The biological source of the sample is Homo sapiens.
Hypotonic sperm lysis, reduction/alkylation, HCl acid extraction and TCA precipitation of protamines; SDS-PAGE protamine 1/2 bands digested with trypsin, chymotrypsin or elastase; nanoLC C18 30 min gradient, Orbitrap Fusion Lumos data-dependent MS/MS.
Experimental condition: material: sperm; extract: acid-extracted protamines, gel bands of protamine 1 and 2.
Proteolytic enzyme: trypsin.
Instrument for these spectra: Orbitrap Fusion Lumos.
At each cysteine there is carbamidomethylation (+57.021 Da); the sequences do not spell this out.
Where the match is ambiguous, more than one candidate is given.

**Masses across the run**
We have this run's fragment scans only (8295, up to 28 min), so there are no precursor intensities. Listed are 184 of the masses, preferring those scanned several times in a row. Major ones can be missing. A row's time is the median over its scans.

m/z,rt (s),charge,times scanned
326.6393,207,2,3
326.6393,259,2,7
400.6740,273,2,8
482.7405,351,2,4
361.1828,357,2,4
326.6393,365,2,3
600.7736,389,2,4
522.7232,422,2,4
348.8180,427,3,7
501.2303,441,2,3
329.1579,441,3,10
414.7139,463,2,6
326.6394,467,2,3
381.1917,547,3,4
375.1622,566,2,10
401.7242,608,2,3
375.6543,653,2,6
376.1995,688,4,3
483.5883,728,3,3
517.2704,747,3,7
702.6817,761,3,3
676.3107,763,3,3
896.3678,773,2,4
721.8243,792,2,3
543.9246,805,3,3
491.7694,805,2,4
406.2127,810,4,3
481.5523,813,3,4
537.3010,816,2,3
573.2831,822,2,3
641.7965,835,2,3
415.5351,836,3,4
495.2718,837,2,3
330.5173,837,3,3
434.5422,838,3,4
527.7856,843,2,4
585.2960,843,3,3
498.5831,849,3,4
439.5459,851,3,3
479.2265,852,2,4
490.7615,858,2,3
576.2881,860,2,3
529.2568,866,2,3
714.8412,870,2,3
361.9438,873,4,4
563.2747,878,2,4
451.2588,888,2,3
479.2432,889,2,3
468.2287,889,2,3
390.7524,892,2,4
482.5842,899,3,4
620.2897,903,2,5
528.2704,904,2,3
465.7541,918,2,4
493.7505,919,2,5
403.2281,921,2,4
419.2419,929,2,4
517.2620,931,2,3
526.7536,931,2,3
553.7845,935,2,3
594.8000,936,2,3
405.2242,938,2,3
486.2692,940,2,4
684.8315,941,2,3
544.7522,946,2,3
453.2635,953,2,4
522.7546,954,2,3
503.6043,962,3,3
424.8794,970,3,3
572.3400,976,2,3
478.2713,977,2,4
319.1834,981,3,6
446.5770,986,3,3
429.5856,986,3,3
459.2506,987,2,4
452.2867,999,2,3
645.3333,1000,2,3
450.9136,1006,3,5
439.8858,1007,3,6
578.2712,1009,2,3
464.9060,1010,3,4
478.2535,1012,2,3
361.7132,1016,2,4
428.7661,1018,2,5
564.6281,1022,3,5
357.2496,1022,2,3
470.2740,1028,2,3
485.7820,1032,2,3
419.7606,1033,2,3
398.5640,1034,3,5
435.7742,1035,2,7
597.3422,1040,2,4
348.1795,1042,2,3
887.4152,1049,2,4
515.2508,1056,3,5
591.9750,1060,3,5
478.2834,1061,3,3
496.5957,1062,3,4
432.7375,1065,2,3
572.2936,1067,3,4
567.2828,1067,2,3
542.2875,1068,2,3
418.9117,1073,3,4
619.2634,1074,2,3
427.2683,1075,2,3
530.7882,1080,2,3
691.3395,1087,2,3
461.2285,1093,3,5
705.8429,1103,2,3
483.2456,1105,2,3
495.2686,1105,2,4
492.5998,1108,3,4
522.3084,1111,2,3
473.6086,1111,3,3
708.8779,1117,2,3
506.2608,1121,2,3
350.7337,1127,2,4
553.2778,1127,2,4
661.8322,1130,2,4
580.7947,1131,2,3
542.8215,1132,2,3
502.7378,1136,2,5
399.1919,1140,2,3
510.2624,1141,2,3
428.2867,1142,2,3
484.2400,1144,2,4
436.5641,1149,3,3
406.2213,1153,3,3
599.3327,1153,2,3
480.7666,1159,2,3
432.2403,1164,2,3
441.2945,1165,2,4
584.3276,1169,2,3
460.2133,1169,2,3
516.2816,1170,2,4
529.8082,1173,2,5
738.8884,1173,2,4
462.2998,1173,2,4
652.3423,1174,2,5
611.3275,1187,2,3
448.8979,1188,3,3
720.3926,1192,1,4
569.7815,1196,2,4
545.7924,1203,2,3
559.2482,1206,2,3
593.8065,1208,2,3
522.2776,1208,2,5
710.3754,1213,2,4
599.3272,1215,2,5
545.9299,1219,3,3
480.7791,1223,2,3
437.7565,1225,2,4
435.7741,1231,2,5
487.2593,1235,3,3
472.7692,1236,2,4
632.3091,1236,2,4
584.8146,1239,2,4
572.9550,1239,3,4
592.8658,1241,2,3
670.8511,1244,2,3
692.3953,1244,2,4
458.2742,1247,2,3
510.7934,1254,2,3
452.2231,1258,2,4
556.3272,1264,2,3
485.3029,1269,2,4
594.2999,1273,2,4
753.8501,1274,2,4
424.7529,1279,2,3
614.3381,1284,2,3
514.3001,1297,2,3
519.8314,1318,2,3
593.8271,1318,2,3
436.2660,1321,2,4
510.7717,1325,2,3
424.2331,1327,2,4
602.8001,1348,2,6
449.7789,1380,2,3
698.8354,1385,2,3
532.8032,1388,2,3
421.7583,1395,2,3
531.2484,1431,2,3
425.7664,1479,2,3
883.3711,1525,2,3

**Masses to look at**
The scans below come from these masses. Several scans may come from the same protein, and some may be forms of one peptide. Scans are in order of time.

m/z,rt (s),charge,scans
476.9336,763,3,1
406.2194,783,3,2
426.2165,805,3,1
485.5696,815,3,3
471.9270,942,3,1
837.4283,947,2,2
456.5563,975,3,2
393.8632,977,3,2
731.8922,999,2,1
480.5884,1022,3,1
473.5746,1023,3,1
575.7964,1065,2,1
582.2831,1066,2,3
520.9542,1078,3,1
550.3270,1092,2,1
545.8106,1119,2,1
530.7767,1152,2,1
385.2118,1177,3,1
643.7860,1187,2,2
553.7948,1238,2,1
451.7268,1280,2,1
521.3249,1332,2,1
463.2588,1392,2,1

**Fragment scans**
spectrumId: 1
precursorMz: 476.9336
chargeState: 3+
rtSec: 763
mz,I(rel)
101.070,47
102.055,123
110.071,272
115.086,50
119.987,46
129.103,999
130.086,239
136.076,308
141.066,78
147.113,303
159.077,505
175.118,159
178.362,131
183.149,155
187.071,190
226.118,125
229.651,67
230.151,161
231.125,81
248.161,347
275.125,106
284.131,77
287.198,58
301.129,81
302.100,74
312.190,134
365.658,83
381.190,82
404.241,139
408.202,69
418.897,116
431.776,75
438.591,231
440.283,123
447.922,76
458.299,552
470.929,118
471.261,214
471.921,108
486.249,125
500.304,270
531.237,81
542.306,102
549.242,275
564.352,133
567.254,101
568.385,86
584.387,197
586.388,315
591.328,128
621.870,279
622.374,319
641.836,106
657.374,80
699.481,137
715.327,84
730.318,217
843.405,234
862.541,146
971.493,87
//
Fragment annotation: y1 +K (147.113), y2 +T (248.161), y4 +PI (458.299), y4++ (229.651), y5 +K (586.388), y6 +I (699.481), y7 +Y (862.541), y7++ (431.776), y8++ +H (500.304), y9++ +K (564.352), y10++ +D (621.870), y11++ +A (657.374), y11+++ (438.591), b2 +DA (187.071), b3 +D (302.100), b5 +KH (567.254), b5++ (284.131), b6 +Y (730.318), b6++ (365.658), b7 +I (843.405), b8 +K (971.493), b8++ (486.249), b10++ +PI (591.328), b11++ +T (641.836), y1-H2O (129.103), y1-NH3 (130.086), y2-H2O (230.151), y4-H2O (440.283), y5-H2O (568.385), b5-H2O (549.242), b5-H2O++ (275.125), a2 (159.077), precursor-H2O+++ (470.929), precursor-NH3+++ (471.261), HY internal (301.129), PIT internal (312.190), DKH internal (381.190), KHYI internal (542.306), immonium H (110.071), immonium Y (136.076), y10++ M+1 (622.374)
Candidate sequences:
1. DADKHYIKPITK - secure, 99%

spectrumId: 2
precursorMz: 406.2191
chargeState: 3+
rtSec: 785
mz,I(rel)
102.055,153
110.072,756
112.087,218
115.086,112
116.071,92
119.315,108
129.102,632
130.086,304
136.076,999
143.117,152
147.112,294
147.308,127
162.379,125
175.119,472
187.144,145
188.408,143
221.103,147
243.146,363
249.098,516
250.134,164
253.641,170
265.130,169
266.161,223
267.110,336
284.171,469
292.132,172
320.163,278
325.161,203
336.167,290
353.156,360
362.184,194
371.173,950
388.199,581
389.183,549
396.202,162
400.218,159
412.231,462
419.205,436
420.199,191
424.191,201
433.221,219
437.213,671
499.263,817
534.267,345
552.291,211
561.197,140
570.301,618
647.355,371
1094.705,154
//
Fragment annotation: y1 +K (147.112), y2 +H (284.171), y4 +GA (412.231), y5 +S (499.263), y5++ (250.134), y6 +A (570.301), b2 +EH (267.110), b4 +LG (437.213), b5 +P (534.267), b6 +L (647.355), y1-H2O (129.102), y1-NH3 (130.086), y2-H2O (266.161), y6-H2O (552.291), b2-H2O (249.098), b3-H2O (362.184), b4-H2O (419.205), a1 (102.055), precursor-H2O+++ (400.218), SGAH internal (353.156), immonium H (110.072)
Candidate sequences:
1. EHLGPLASGAHK - secure, 99%

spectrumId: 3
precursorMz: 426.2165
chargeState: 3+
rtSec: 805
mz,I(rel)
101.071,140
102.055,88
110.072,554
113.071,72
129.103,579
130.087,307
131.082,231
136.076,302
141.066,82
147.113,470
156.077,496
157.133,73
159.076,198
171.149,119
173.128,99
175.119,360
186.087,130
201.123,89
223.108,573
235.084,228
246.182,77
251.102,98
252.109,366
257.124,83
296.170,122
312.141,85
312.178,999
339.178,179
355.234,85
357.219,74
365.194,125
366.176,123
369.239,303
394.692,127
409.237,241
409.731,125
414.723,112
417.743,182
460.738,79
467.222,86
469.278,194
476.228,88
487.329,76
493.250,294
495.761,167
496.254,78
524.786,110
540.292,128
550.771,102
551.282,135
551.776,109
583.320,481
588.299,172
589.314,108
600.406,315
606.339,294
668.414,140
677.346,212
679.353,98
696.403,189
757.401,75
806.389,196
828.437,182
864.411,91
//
Fragment annotation: y1 +R (175.119), y2 +H (312.178), y4 +LD (540.292), y5 +H (677.346), y5++ (339.178), y6 +E (806.389), y8++ +AL (495.761), y10++ +GQ (588.299), b2 +TG (159.076), b10++ (551.776), y6-H2O++ (394.692), y9-NH3++ (551.282), b2-H2O (141.066), a2 (131.082), GQA internal (257.124), HLD internal (366.176), immonium Q (101.071), immonium E (102.055), immonium H (110.072)
Candidate sequences:
1. TGQALEHLDHR - secure, 99%

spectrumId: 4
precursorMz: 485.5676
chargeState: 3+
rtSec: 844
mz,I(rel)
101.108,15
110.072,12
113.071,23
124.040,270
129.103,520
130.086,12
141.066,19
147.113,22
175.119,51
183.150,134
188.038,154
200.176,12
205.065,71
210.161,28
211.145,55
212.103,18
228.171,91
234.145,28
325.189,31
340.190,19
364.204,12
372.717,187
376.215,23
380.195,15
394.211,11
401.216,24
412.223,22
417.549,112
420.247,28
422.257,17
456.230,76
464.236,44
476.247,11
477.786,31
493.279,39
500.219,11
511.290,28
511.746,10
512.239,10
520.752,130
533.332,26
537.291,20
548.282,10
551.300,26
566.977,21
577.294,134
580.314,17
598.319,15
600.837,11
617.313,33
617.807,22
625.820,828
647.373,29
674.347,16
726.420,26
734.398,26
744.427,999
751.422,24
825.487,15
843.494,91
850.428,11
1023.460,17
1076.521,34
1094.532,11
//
Fragment annotation: y1 +R (175.119), y3 +PE (401.216), y6 +PPR (751.422), y6++ (376.215), y7++ +C (456.230), y8++ +E (520.752), y9++ +L (577.294), y10++ +P (625.820), y10+++ (417.549), b2 +GM[Oxidation] (205.065), y6-NH3 (734.398), y8-H2O++ (511.746), y8-NH3++ (512.239), y10-NH3++ (617.313), b2-CH4SO (141.066), precursor-CH4SO+++ (464.236), PLE internal (340.190), PLEC internal (500.219)
Candidate sequences:
1. GM[Oxidation]PLECPPRPER - secure, 99%
Further peaks fit a co-eluting peptide: KVPNLSVSK, 2+, precursor 486.30. Ions: y1 (147.113), b2 (228.171), y2 (234.145), y4 (420.247), y5 (533.332), y6 (647.373), y7 (744.427), b8 (825.487), y8 (843.494)

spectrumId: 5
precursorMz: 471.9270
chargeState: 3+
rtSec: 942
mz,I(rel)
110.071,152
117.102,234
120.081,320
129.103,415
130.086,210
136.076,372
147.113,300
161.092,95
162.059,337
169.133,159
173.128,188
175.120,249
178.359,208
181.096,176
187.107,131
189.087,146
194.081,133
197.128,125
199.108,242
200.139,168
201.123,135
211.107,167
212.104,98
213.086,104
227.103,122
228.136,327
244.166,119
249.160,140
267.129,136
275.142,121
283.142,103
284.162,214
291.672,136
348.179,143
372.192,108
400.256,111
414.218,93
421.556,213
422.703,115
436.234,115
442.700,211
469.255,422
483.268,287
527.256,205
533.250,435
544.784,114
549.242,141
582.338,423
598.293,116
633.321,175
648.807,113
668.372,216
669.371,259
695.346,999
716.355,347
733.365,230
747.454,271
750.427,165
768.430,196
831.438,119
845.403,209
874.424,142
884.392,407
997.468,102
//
Fragment annotation: y1 +R (175.120), y4 +PNM[Oxidation] (533.250), y4++ (267.129), y6 +SL (733.365), b4 (483.268), b5 +V (582.338), b5++ (291.672), b7 +VS (768.430), y4-CH4SO (469.255), y6-CH4SO (669.371), b7-H2O (750.427)
Candidate sequences:
1. TRPQVVSLPNM[Oxidation]R - secure, 98%

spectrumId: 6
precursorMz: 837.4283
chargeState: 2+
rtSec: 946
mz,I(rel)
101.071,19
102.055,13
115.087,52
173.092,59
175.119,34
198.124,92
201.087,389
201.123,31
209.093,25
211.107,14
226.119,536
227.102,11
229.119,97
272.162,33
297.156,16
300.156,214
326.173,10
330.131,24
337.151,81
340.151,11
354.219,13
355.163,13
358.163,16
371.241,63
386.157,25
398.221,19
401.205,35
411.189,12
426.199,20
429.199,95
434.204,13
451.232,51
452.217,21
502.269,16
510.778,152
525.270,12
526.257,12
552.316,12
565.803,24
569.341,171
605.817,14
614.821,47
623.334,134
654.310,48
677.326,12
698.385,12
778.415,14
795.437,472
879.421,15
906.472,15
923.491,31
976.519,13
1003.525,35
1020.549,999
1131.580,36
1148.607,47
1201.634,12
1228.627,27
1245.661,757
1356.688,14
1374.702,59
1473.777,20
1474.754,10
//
Fragment annotation: y1 +R (175.119), y3 +PV (371.241), y5 +PT (569.341), y6 +E (698.385), y7 +P (795.437), y7++ (398.221), y8 +Q (923.491), y9 +P (1020.549), y9++ (510.778), y10 +Q (1148.607), y11 +P (1245.661), y11++ (623.334), y12 +E (1374.702), y13 +V (1473.777), b2 +AE (201.087), b3 +V (300.156), b4 +E (429.199), b5 +P (526.257), b6 +Q (654.310), b8 +PQ (879.421), y3-NH3 (354.219), y5-NH3 (552.316), y7-NH3 (778.415), y8-NH3 (906.472), y9-NH3 (1003.525), y9-NH3++ (502.269), y10-NH3 (1131.580), y10-H2O++ (565.803), y11-NH3 (1228.627), y11-NH3++ (614.821), y12-H2O (1356.688), b4-H2O (411.189), a2 (173.092), a3 (272.162), a4 (401.205), PQ-CO internal (198.124), EV-CO internal (201.123), EP-H2O internal (209.093), EV-H2O internal (211.107), PQ internal (226.119), EP internal (227.102), EV internal (229.119), VEP internal (326.173), EPQ-H2O internal (337.151), EVE-H2O internal (340.151), EPQ internal (355.163), EVE internal (358.163), PQPQ internal (451.232), EPQP internal (452.217), PQPQPE internal (677.326), immonium Q (101.071), immonium E (102.055)
Candidate sequences:
1. AEVEPQPQPEPTPVR - secure, 99%

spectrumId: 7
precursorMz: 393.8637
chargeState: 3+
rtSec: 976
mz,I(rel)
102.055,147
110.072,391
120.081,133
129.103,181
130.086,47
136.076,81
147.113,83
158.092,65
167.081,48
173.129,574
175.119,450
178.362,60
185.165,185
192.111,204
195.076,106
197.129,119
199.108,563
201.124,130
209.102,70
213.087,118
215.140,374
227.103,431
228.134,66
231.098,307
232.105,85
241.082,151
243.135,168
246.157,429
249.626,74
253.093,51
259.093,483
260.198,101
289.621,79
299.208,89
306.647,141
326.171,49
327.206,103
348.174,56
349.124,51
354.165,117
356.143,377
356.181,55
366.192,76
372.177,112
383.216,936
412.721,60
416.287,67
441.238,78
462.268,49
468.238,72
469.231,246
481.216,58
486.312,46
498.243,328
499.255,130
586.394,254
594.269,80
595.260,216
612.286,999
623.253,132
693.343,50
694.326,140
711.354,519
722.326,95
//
Fragment annotation: y1 +R (175.119), y2 +A (246.157), y3 +H (383.216), y3++ (192.111), y4 +D (498.243), y4++ (249.626), y5 +N (612.286), y5++ (306.647), y6 +V (711.354), y6++ (356.181), y7++ +L (412.721), b2 +PE (227.103), b3 +E (356.143), b4 +L (469.231), y1-NH3 (158.092), y3-NH3 (366.192), y4-NH3 (481.216), y5-H2O (594.269), y5-NH3 (595.260), y6-H2O (693.343), y6-NH3 (694.326), y8-H2O++ (468.238), a2 (199.108), a4 (441.238), HA internal (209.102), EL-CO internal (215.140), EE-CO internal (231.098), EE-H2O internal (241.082), EL internal (243.135), DH internal (253.093), EE internal (259.093), LVN internal (327.206), EEL-H2O internal (354.165), EEL internal (372.177), immonium E (102.055), immonium H (110.072)
Candidate sequences:
1. PEELVNDHAR - secure, 99%

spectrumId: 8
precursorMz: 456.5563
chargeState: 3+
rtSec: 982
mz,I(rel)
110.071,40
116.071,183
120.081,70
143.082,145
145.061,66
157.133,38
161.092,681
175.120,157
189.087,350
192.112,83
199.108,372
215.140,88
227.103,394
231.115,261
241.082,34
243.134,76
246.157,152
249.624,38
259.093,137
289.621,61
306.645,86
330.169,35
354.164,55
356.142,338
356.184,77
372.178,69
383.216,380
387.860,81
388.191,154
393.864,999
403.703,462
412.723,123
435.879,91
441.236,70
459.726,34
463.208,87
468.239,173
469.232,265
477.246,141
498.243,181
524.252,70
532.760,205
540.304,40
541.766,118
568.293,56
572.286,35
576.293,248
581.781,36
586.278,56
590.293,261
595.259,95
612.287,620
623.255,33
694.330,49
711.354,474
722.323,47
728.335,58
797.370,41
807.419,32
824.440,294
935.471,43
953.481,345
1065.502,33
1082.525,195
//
Against scan 7, this peptide measures about 188.08 Da heavier. The peaks in common include that scan's y3++, y4, y4++, y5, y5++, y6, y6++ and y7++.
Fragment annotation: y1 +R (175.120), y2 +A (246.157), y3 +H (383.216), y3++ (192.112), y4 +D (498.243), y4++ (249.624), y5 +N (612.287), y5++ (306.645), y6 +V (711.354), y6++ (356.184), y7 +L (824.440), y7++ (412.723), y8 +E (953.481), y8++ (477.246), y9 +E (1082.525), y9++ (541.766), y10++ +P (590.293), y10+++ (393.864), b2 +TS (189.087), y5-NH3 (595.259), y6-NH3 (694.330), y7-NH3 (807.419), y8-H2O (935.471), y8-H2O++ (468.239), y9-NH3 (1065.502), y9-H2O++ (532.760), y10-NH3++ (581.781), a2 (161.092), PE-CO internal (199.108), EL-CO internal (215.140), PE internal (227.103), EE-H2O internal (241.082), EL internal (243.134), EE internal (259.093), EEL-H2O internal (354.164), EEL internal (372.178), PEEL internal (469.232), immonium H (110.071)
Candidate sequences:
1. TSPEELVNDHAR - secure, 99%

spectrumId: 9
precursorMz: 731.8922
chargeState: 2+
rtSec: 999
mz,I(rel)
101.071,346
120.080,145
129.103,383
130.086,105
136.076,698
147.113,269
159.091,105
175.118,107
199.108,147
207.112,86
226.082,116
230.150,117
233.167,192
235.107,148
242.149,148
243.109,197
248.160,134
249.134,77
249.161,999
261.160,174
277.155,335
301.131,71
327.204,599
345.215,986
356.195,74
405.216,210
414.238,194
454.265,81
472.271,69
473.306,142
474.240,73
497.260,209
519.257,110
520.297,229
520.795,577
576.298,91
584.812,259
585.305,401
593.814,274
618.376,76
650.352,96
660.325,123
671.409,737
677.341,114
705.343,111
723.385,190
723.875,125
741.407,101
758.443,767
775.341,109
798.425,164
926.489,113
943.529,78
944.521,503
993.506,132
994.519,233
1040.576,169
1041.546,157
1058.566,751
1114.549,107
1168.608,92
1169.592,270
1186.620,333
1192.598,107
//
Fragment annotation: y1 +K (147.113), y2 +T (248.160), y3 +P (345.215), y4 +K (473.306), y6 +PT (671.409), y7 +S (758.443), y8 +W (944.521), y9 +N (1058.566), y10 +Q (1186.620), y10++ (593.814), y11++ +L (650.352), b2 +YL (277.155), b3 +Q (405.216), b4 +N (519.257), b5 +W (705.343), y1-H2O (129.103), y1-NH3 (130.086), y2-H2O (230.150), y3-H2O (327.204), y7-NH3 (741.407), y9-NH3 (1041.546), y10-H2O (1168.608), y10-NH3 (1169.592), y10-H2O++ (584.812), y10-NH3++ (585.305), b6-NH3 (775.341), a2 (249.161), a5 (677.341), PT internal (199.108), LQ internal (242.149), QN internal (243.109), NW internal (301.131), LQN internal (356.195), SPTK internal (414.238), immonium Q (101.071), immonium Y (136.076), immonium W (159.091)
Candidate sequences:
1. YLQNWSPTKPTK - probable, 90%

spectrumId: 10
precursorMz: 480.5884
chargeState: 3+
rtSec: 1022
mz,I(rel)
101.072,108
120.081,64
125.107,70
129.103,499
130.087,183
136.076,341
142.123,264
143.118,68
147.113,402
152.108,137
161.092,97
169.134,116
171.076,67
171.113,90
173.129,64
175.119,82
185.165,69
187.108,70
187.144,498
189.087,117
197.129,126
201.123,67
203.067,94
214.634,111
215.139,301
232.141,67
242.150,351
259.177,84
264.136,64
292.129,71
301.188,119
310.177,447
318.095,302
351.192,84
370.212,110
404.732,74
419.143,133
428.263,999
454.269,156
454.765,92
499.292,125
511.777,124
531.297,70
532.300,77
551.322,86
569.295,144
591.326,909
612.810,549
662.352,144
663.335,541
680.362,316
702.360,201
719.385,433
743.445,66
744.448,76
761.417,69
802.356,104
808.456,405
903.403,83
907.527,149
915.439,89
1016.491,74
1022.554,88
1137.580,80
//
Fragment annotation: no ion series assigned
Candidate sequences: none found
Several fragments fit a peptide of similar m/z: LTSDDVKEQIYK, 3+, precursor 480.25. Ions: y1 (147.113), b2 (215.139), y2 (310.177), y4 (551.322), y5 (680.362), y6 (808.456), y7 (907.527), b9 (1016.491), y8 (1022.554), y9 (1137.580)

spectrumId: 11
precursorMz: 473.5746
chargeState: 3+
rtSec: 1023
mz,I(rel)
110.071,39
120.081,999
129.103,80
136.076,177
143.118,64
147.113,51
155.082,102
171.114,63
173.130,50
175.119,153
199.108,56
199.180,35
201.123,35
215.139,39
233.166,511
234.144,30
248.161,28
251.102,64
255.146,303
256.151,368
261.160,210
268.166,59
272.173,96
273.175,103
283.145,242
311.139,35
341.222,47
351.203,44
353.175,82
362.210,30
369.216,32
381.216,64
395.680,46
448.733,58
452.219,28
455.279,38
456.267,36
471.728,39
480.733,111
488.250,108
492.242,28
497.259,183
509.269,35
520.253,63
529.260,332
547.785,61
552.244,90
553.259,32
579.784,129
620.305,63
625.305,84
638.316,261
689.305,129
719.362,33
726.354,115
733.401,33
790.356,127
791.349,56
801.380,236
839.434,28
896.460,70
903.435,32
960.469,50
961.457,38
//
Fragment annotation: y1 +R (175.119), y4 +TM[Oxidation]E (552.244), y5 +H (689.305), y6 +T (790.356), y6++ (395.680), y7 +L (903.435), y7++ (452.219), y8++ +G (480.733), y9++ +P (529.260), y9+++ (353.175), y10++ +T (579.784), b2 +FL (261.160), b3 +T (362.210), y4-CH4SO (488.250), y5-CH4SO (625.305), y6-CH4SO (726.354), y7-CH4SO (839.434), y8-CH4SO (896.460), y8-CH4SO++ (448.733), y8-H2O++ (471.728), y9-CH4SO++ (497.259), y9-H2O++ (520.253), y10-CH4SO++ (547.785), a2 (233.166), GL-CO internal (143.118), PG internal (155.082), GL internal (171.114), TP internal (199.108), LT internal (215.139), PGL internal (268.166), LTPG internal (369.216), immonium H (110.071), immonium F (120.081)
Candidate sequences:
1. FLTPGLTHTM[Oxidation]ER - secure, 99%

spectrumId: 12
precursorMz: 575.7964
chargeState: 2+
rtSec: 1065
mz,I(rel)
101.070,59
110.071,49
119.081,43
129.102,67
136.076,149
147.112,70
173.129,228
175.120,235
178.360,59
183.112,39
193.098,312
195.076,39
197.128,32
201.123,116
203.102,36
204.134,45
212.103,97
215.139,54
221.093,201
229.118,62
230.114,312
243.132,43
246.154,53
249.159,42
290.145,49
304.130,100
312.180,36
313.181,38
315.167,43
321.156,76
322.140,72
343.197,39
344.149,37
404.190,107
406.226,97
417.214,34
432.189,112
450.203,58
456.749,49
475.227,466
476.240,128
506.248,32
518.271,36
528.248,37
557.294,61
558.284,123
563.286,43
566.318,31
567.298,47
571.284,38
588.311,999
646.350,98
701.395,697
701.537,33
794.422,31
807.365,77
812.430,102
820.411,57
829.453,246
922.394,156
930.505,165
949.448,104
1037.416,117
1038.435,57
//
Fragment annotation: y1 +R (175.120), y2 +D (290.145), y3 +N (404.190), y4 +A (475.227), y5 +I (588.311), y6 +I (701.395), y7 +Q (829.453), y8 +T (930.505), b2 +GY (221.093), b3 +T (322.140), b4 +Q (450.203), b5 +I (563.286), y5-NH3 (571.284), y7-NH3 (812.430), y7-H2O++ (406.226), y8-H2O++ (456.749), b3-H2O (304.130), b4-H2O (432.189), a2 (193.098), TQ-H2O internal (212.103), TQ internal (230.114), TQI internal (343.197), immonium Q (101.070), immonium Y (136.076)
Candidate sequences:
1. GYTQIIANDR - secure, 99%

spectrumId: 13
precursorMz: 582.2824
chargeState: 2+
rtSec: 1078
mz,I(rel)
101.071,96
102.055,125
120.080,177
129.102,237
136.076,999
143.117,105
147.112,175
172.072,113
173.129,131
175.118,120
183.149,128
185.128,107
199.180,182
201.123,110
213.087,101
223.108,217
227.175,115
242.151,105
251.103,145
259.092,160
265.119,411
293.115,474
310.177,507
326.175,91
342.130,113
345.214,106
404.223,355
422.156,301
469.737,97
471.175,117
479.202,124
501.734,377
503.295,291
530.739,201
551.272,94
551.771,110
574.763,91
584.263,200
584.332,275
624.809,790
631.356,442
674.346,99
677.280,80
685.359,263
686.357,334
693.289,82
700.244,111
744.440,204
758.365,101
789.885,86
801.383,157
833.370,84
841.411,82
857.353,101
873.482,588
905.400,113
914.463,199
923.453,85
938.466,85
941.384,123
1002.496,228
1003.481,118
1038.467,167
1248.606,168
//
Fragment annotation: no ion series assigned
Candidate sequences: none found

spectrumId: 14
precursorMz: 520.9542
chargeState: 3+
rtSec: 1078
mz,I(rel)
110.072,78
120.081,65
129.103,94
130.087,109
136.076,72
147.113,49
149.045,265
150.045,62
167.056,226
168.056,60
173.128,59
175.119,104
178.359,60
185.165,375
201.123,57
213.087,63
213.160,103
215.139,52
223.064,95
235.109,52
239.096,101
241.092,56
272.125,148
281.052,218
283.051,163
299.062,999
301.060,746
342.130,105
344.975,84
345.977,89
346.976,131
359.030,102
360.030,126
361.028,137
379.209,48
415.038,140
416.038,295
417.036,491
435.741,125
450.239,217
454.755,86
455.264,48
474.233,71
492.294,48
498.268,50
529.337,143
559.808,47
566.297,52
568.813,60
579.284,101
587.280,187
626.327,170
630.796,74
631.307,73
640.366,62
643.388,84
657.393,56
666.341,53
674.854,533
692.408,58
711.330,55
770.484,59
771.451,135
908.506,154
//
Fragment annotation: y1 +R (175.119), y5 (643.388), y6 +Q (771.451), y7 +H (908.506), y7++ (454.755), y9++ +EV (568.813), y10++ +D (626.327), y11++ +P (674.854), y11+++ (450.239), b2 +VI (213.160), y9-H2O++ (559.808), y11-NH3++ (666.341), a2 (185.165), PDE internal (342.130), immonium H (110.072)
Candidate sequences:
1. VIPDEVHQNQILR - secure, 99%

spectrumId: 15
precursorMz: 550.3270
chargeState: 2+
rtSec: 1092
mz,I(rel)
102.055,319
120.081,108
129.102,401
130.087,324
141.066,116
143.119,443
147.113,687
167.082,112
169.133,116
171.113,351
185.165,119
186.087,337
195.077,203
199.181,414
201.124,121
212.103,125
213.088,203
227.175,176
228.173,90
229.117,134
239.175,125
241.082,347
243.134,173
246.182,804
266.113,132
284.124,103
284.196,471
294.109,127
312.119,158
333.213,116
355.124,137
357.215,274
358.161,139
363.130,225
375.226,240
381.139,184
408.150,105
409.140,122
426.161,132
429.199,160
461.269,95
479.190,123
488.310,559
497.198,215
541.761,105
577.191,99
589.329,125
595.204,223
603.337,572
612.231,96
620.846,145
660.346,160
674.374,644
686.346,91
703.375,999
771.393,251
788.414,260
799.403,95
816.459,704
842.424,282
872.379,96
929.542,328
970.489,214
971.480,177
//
Fragment annotation: y1 +K (147.113), y2 +V (246.182), y3 +S (333.213), y4 +Q (461.269), y5 +Q (589.329), y6 +N (703.375), y7 +I (816.459), y8 +L (929.542), b2 +GL (171.113), b3 +L (284.196), y1-H2O (129.102), y1-NH3 (130.087), y2-H2O (228.173), y6-NH3 (686.346), a2 (143.119)
Candidate sequences:
1. GLLINQQSVK - secure, 99%

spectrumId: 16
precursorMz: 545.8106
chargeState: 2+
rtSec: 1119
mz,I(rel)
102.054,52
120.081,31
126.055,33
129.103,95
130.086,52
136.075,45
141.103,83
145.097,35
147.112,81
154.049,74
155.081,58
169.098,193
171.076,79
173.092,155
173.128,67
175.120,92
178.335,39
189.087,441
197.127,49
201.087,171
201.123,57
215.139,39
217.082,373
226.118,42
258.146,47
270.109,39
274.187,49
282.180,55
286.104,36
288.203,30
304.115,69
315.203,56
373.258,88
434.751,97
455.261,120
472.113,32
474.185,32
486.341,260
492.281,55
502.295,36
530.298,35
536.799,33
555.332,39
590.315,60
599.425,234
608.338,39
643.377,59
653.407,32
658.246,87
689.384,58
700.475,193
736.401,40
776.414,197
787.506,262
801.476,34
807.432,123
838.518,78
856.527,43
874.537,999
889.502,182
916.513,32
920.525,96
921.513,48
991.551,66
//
Fragment annotation: y1 +R (175.120), y2 +V (274.187), y3 +V (373.258), y4 +L (486.341), y5 +I (599.425), y6 +T (700.475), y7 +S (787.506), y8 +S (874.537), y9++ +E (502.295), b2 +SE (217.082), b3 +S (304.115), y8-H2O (856.527), b3-H2O (286.104), b5-H2O (474.185), a2 (189.087), TI-H2O internal (197.127), TI internal (215.139), immonium E (102.054)
Candidate sequences:
1. SESSTILVVR - secure, 99%

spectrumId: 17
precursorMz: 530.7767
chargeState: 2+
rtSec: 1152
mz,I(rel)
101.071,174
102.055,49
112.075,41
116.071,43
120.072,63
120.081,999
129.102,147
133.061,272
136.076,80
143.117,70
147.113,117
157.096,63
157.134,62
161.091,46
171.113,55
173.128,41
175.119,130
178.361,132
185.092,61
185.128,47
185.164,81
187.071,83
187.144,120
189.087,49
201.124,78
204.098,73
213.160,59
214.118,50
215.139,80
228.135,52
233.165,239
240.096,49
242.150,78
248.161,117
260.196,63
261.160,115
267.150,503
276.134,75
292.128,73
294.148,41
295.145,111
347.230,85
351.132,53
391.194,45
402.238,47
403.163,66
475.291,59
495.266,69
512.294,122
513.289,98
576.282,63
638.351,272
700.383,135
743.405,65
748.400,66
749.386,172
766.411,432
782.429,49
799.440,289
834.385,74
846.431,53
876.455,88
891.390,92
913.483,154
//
Fragment annotation: y1 +K (147.113), y2 +T (248.161), y3 +V (347.230), y4 +Q (475.291), y5 +Y (638.351), y6 +Q (766.411), y7 +F (913.483), b2 +FF (295.145), y1-H2O (129.102), y6-H2O (748.400), y6-NH3 (749.386), a2 (267.150), VT-CO internal (173.128), VT internal (201.124), QV internal (228.135), FQ internal (276.134), QY internal (292.128), immonium Q (101.071), immonium F (120.081), immonium Y (136.076)
Candidate sequences:
1. FFQYQVTK - secure, 99%

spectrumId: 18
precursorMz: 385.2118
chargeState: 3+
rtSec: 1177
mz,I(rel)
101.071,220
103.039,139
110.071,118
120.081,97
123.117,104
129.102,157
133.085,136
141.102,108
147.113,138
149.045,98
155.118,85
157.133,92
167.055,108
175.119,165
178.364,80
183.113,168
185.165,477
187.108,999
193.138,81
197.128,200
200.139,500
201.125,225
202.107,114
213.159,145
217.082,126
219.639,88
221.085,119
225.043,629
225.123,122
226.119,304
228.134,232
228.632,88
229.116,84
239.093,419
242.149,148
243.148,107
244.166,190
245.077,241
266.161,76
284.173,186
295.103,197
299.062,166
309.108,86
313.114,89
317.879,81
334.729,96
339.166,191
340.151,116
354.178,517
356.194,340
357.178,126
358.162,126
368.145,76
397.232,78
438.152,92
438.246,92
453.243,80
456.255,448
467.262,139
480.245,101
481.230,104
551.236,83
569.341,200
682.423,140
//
Fragment annotation: y1 +K (147.113), y2 +H (284.173), y4 +AT (456.255), y4++ (228.632), y5 +L (569.341), y6 +L (682.423), b2 +NL (228.134), y1-H2O (129.102), y2-H2O (266.161), y4-H2O (438.246), y7-H2O++ (397.232), a2 (200.139), immonium H (110.071)
Candidate sequences:
1. NLDELLATHK - secure, 99%

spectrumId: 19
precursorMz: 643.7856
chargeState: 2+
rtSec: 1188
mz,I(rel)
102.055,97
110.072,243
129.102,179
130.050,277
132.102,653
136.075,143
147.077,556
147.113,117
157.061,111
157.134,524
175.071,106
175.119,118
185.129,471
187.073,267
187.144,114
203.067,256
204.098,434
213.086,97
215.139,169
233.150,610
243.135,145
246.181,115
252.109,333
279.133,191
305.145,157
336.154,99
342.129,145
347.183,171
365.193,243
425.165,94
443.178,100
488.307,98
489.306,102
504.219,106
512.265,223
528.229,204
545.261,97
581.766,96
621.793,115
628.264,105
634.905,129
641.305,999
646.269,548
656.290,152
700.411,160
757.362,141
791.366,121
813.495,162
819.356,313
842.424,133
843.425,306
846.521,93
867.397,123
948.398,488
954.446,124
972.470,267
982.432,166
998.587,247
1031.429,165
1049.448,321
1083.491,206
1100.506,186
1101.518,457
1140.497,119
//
Fragment annotation: y1 +Q (147.077), y2 +G (204.098), y3 +T (305.145), y6 +PED (646.269), b2 +HN (252.109), b3 +L (365.193), b4 +F (512.265), b5 +E (641.305), b7 +PE (867.397), b8 +D (982.432), b9 +T (1083.491), b10 +G (1140.497), y1-NH3 (130.050), y2-NH3 (187.073), y6-H2O (628.264), b3-H2O (347.183), PED internal (342.129), PEDT internal (443.178), immonium E (102.055), immonium H (110.072)
Candidate sequences:
1. HNLFEPEDTGQ - secure, 99%

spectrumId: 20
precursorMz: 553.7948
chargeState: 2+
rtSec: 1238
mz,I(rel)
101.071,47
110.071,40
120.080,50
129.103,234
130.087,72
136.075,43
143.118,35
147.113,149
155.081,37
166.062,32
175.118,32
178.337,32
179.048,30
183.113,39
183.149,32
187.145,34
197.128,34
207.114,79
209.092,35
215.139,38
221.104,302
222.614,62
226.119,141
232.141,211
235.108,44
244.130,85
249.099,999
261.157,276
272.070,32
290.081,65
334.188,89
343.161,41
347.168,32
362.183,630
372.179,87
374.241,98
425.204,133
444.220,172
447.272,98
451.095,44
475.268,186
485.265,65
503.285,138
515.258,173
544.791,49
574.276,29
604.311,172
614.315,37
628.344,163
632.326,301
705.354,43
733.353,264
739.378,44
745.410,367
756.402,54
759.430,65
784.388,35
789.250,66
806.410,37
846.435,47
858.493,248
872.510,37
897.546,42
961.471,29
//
Fragment annotation: y1 +K (147.113), y2 +N (261.157), y3 +I (374.241), y4 +E (503.285), y5 +E (632.326), y6 +L (745.410), y7 +L (858.493), b2 +[Gln->pyro-Glu]-QH (249.099), b3 +L (362.183), b4 +L (475.268), b5 +E (604.311), b6 +E (733.353), b7 +I (846.435), y1-H2O (129.103), y1-NH3 (130.087), y2-NH3 (244.130), y5-H2O (614.315), a2 (221.104), a3 (334.188), a4 (447.272), a6 (705.354), precursor-H2O++ (544.791), LEE internal (372.179), LLEE internal (485.265), immonium Q (101.071), immonium H (110.071)
Candidate sequences:
1. [Gln->pyro-Glu]-QHLLEEINK - secure, 99%

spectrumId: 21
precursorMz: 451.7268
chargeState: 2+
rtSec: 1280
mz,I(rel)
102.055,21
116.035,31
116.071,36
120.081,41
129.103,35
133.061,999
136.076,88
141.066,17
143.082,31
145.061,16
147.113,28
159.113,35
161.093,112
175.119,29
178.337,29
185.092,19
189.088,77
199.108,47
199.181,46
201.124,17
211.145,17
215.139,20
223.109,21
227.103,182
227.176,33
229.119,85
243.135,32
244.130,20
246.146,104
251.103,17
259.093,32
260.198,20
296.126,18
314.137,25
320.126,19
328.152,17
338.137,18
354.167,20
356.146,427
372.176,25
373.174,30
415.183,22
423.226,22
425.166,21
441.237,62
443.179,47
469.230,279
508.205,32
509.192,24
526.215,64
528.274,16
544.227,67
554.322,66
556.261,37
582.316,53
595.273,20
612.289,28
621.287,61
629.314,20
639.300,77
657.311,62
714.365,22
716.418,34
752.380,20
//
Fragment annotation: y1 +N (133.061), y2 +L (246.146), y6 (714.365), b2 +TS (189.088), b4 +PE (415.183), b5 +E (544.227), b6 +L (657.311), y1-NH3 (116.035), y2-NH3 (229.119), b5-H2O (526.215), b6-H2O (639.300), b7-H2O (752.380), a2 (161.093), a6 (629.314), SP internal (185.092), PE-CO internal (199.108), LL-CO internal (199.181), EL-CO internal (215.139), PE internal (227.103), LL internal (227.176), EL internal (243.135), EE internal (259.093), SPE-H2O internal (296.126), SPE internal (314.137), PEE-H2O internal (338.137), EEL-H2O internal (354.167), PEE internal (356.146), EEL internal (372.176), SPEE internal (443.179), PEEL internal (469.230), PEELL internal (582.316), immonium E (102.055)
Candidate sequences:
1. TSPEELLN - secure, 98%

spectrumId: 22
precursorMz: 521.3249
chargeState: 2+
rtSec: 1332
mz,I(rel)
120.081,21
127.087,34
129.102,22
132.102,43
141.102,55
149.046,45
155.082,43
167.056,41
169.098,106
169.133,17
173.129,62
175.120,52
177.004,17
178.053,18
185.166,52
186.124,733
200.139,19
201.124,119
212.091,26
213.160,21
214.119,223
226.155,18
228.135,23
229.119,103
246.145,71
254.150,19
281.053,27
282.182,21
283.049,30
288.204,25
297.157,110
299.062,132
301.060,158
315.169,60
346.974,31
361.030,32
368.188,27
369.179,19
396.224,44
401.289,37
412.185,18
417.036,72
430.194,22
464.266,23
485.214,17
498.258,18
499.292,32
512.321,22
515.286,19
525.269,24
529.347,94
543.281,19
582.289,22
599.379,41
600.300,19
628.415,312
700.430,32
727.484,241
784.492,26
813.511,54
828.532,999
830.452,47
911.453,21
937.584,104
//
Fragment annotation: y1 +R (175.120), y2 +L (288.204), y3 +L (401.289), y4 +Q (529.347), y5 +V (628.415), y6 +V (727.484), y7 +T (828.532), b2 +NV (214.119), b3 +T (315.169), b3-H2O (297.157), b4-H2O (396.224), a2 (186.124), precursor-H2O++ (512.321), VT-CO internal (173.129), VQ-CO internal (200.139), VT internal (201.124), VQ internal (228.135)
Candidate sequences:
1. NVTVVQLLR - secure, 99%

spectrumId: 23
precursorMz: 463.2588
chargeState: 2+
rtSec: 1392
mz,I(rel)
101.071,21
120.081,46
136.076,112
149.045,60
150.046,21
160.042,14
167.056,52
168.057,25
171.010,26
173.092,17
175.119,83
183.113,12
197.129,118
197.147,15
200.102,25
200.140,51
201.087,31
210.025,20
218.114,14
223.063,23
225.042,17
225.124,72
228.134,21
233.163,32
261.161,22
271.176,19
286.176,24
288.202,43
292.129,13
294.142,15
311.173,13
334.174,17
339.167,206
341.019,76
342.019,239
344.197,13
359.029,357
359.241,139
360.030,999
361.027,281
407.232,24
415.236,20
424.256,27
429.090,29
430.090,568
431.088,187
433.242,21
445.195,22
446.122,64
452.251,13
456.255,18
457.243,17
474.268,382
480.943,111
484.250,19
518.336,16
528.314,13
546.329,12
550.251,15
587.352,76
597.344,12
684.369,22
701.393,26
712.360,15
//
Fragment annotation: y1 +R (175.119), y2 +L (288.202), y3 +A (359.241), y4 +D (474.268), y5 +I (587.352), y6 +N (701.393), b2 +[Gln->pyro-Glu]-QL (225.124), b3 +N (339.167), b4 +I (452.251), y2-NH3 (271.176), y4-H2O (456.255), y4-NH3 (457.243), y6-NH3 (684.369), b5-NH3 (550.251), a2 (197.129), a3 (311.173), a4 (424.256), immonium Q (101.071)
Candidate sequences:
1. [Gln->pyro-Glu]-QLNIDALR - secure, 99%

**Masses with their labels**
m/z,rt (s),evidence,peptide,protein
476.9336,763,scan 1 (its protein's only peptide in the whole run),DADKHYIKPITK,CFAP206 (rests on one peptide)
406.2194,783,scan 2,EHLGPLASGAHK,LEFTY1 (or a close relative)
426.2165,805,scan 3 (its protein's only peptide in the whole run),TGQALEHLDHR,ODAD3 (rests on one peptide)
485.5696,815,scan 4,GM[Oxidation]PLECPPRPER,SPMIP6
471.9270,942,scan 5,TRPQVVSLPNM[Oxidation]R,LEFTY1 (or a close relative)
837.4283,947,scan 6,AEVEPQPQPEPTPVR,GAPDHS
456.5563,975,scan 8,TSPEELVNDHAR,SPANXC (or a close relative)
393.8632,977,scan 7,PEELVNDHAR,SPANXC (or a close relative)
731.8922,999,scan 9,YLQNWSPTKPTK,CFAP126
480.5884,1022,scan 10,unknown,-
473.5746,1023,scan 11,FLTPGLTHTM[Oxidation]ER,SPMIP6
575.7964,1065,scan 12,GYTQIIANDR,CFAP126
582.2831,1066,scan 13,unknown,-
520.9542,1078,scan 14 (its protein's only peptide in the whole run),VIPDEVHQNQILR,CFAP144 (rests on one peptide)
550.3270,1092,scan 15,GLLINQQSVK,TEKTL1
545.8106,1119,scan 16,SESSTILVVR,SPANXB1 (or a close relative)
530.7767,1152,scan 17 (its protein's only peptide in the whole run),FFQYQVTK,PPEF1 (rests on one peptide)
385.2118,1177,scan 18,NLDELLATHK,TEKTL1
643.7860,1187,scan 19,HNLFEPEDTGQ,KLK2
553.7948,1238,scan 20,[Gln->pyro-Glu]-QHLLEEINK,SPATA45
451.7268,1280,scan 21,TSPEELLN,SPANXB1 (or a close relative)
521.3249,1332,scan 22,NVTVVQLLR,GAPDHS
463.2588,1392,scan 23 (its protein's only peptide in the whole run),[Gln->pyro-Glu]-QLNIDALR,SPMIP1 (rests on one peptide)

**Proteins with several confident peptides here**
- Scans 2 and 5: 2 peptides of Left-right determination factor 1 (LEFTY1, O75610). These scans cover residues 206-217 and 336-347 of its 366 residues. Each could also come from a close relative.
- Scans 4 and 11: 2 peptides of Sperm microtubule inner protein 6 (SPMIP6, Q8NCR6). These scans cover residues 42-53 and 142-153 of its 262 residues.
- Scans 6 and 22: 2 peptides of Glyceraldehyde-3-phosphate dehydrogenase, testis-specific (GAPDHS, O14556). These scans cover residues 10-18 and 34-48 of its 408 residues.
- Scans 7 and 8: 2 peptides of Sperm protein associated with the nucleus on the X chromosome C (SPANXC, Q9NY87). These scans cover residues 62-73 of its 97 residues. Each could also come from a close relative.
- Scans 9 and 12: 2 peptides of Protein Flattop (CFAP126, Q5VTH2). These scans cover residues 18-29 and 37-46 of its 177 residues.
- Scans 15 and 18: 2 peptides of Tektin-like protein 1 (TEKTL1, Q8IYK2). These scans cover residues 171-180 and 432-441 of its 499 residues.
- Scans 16 and 21: 2 peptides of Sperm protein associated with the nucleus on the X chromosome B1 (SPANXB1, Q9NS25). These scans cover residues 51-60 and 68-75 of its 103 residues. Each could also come from a close relative.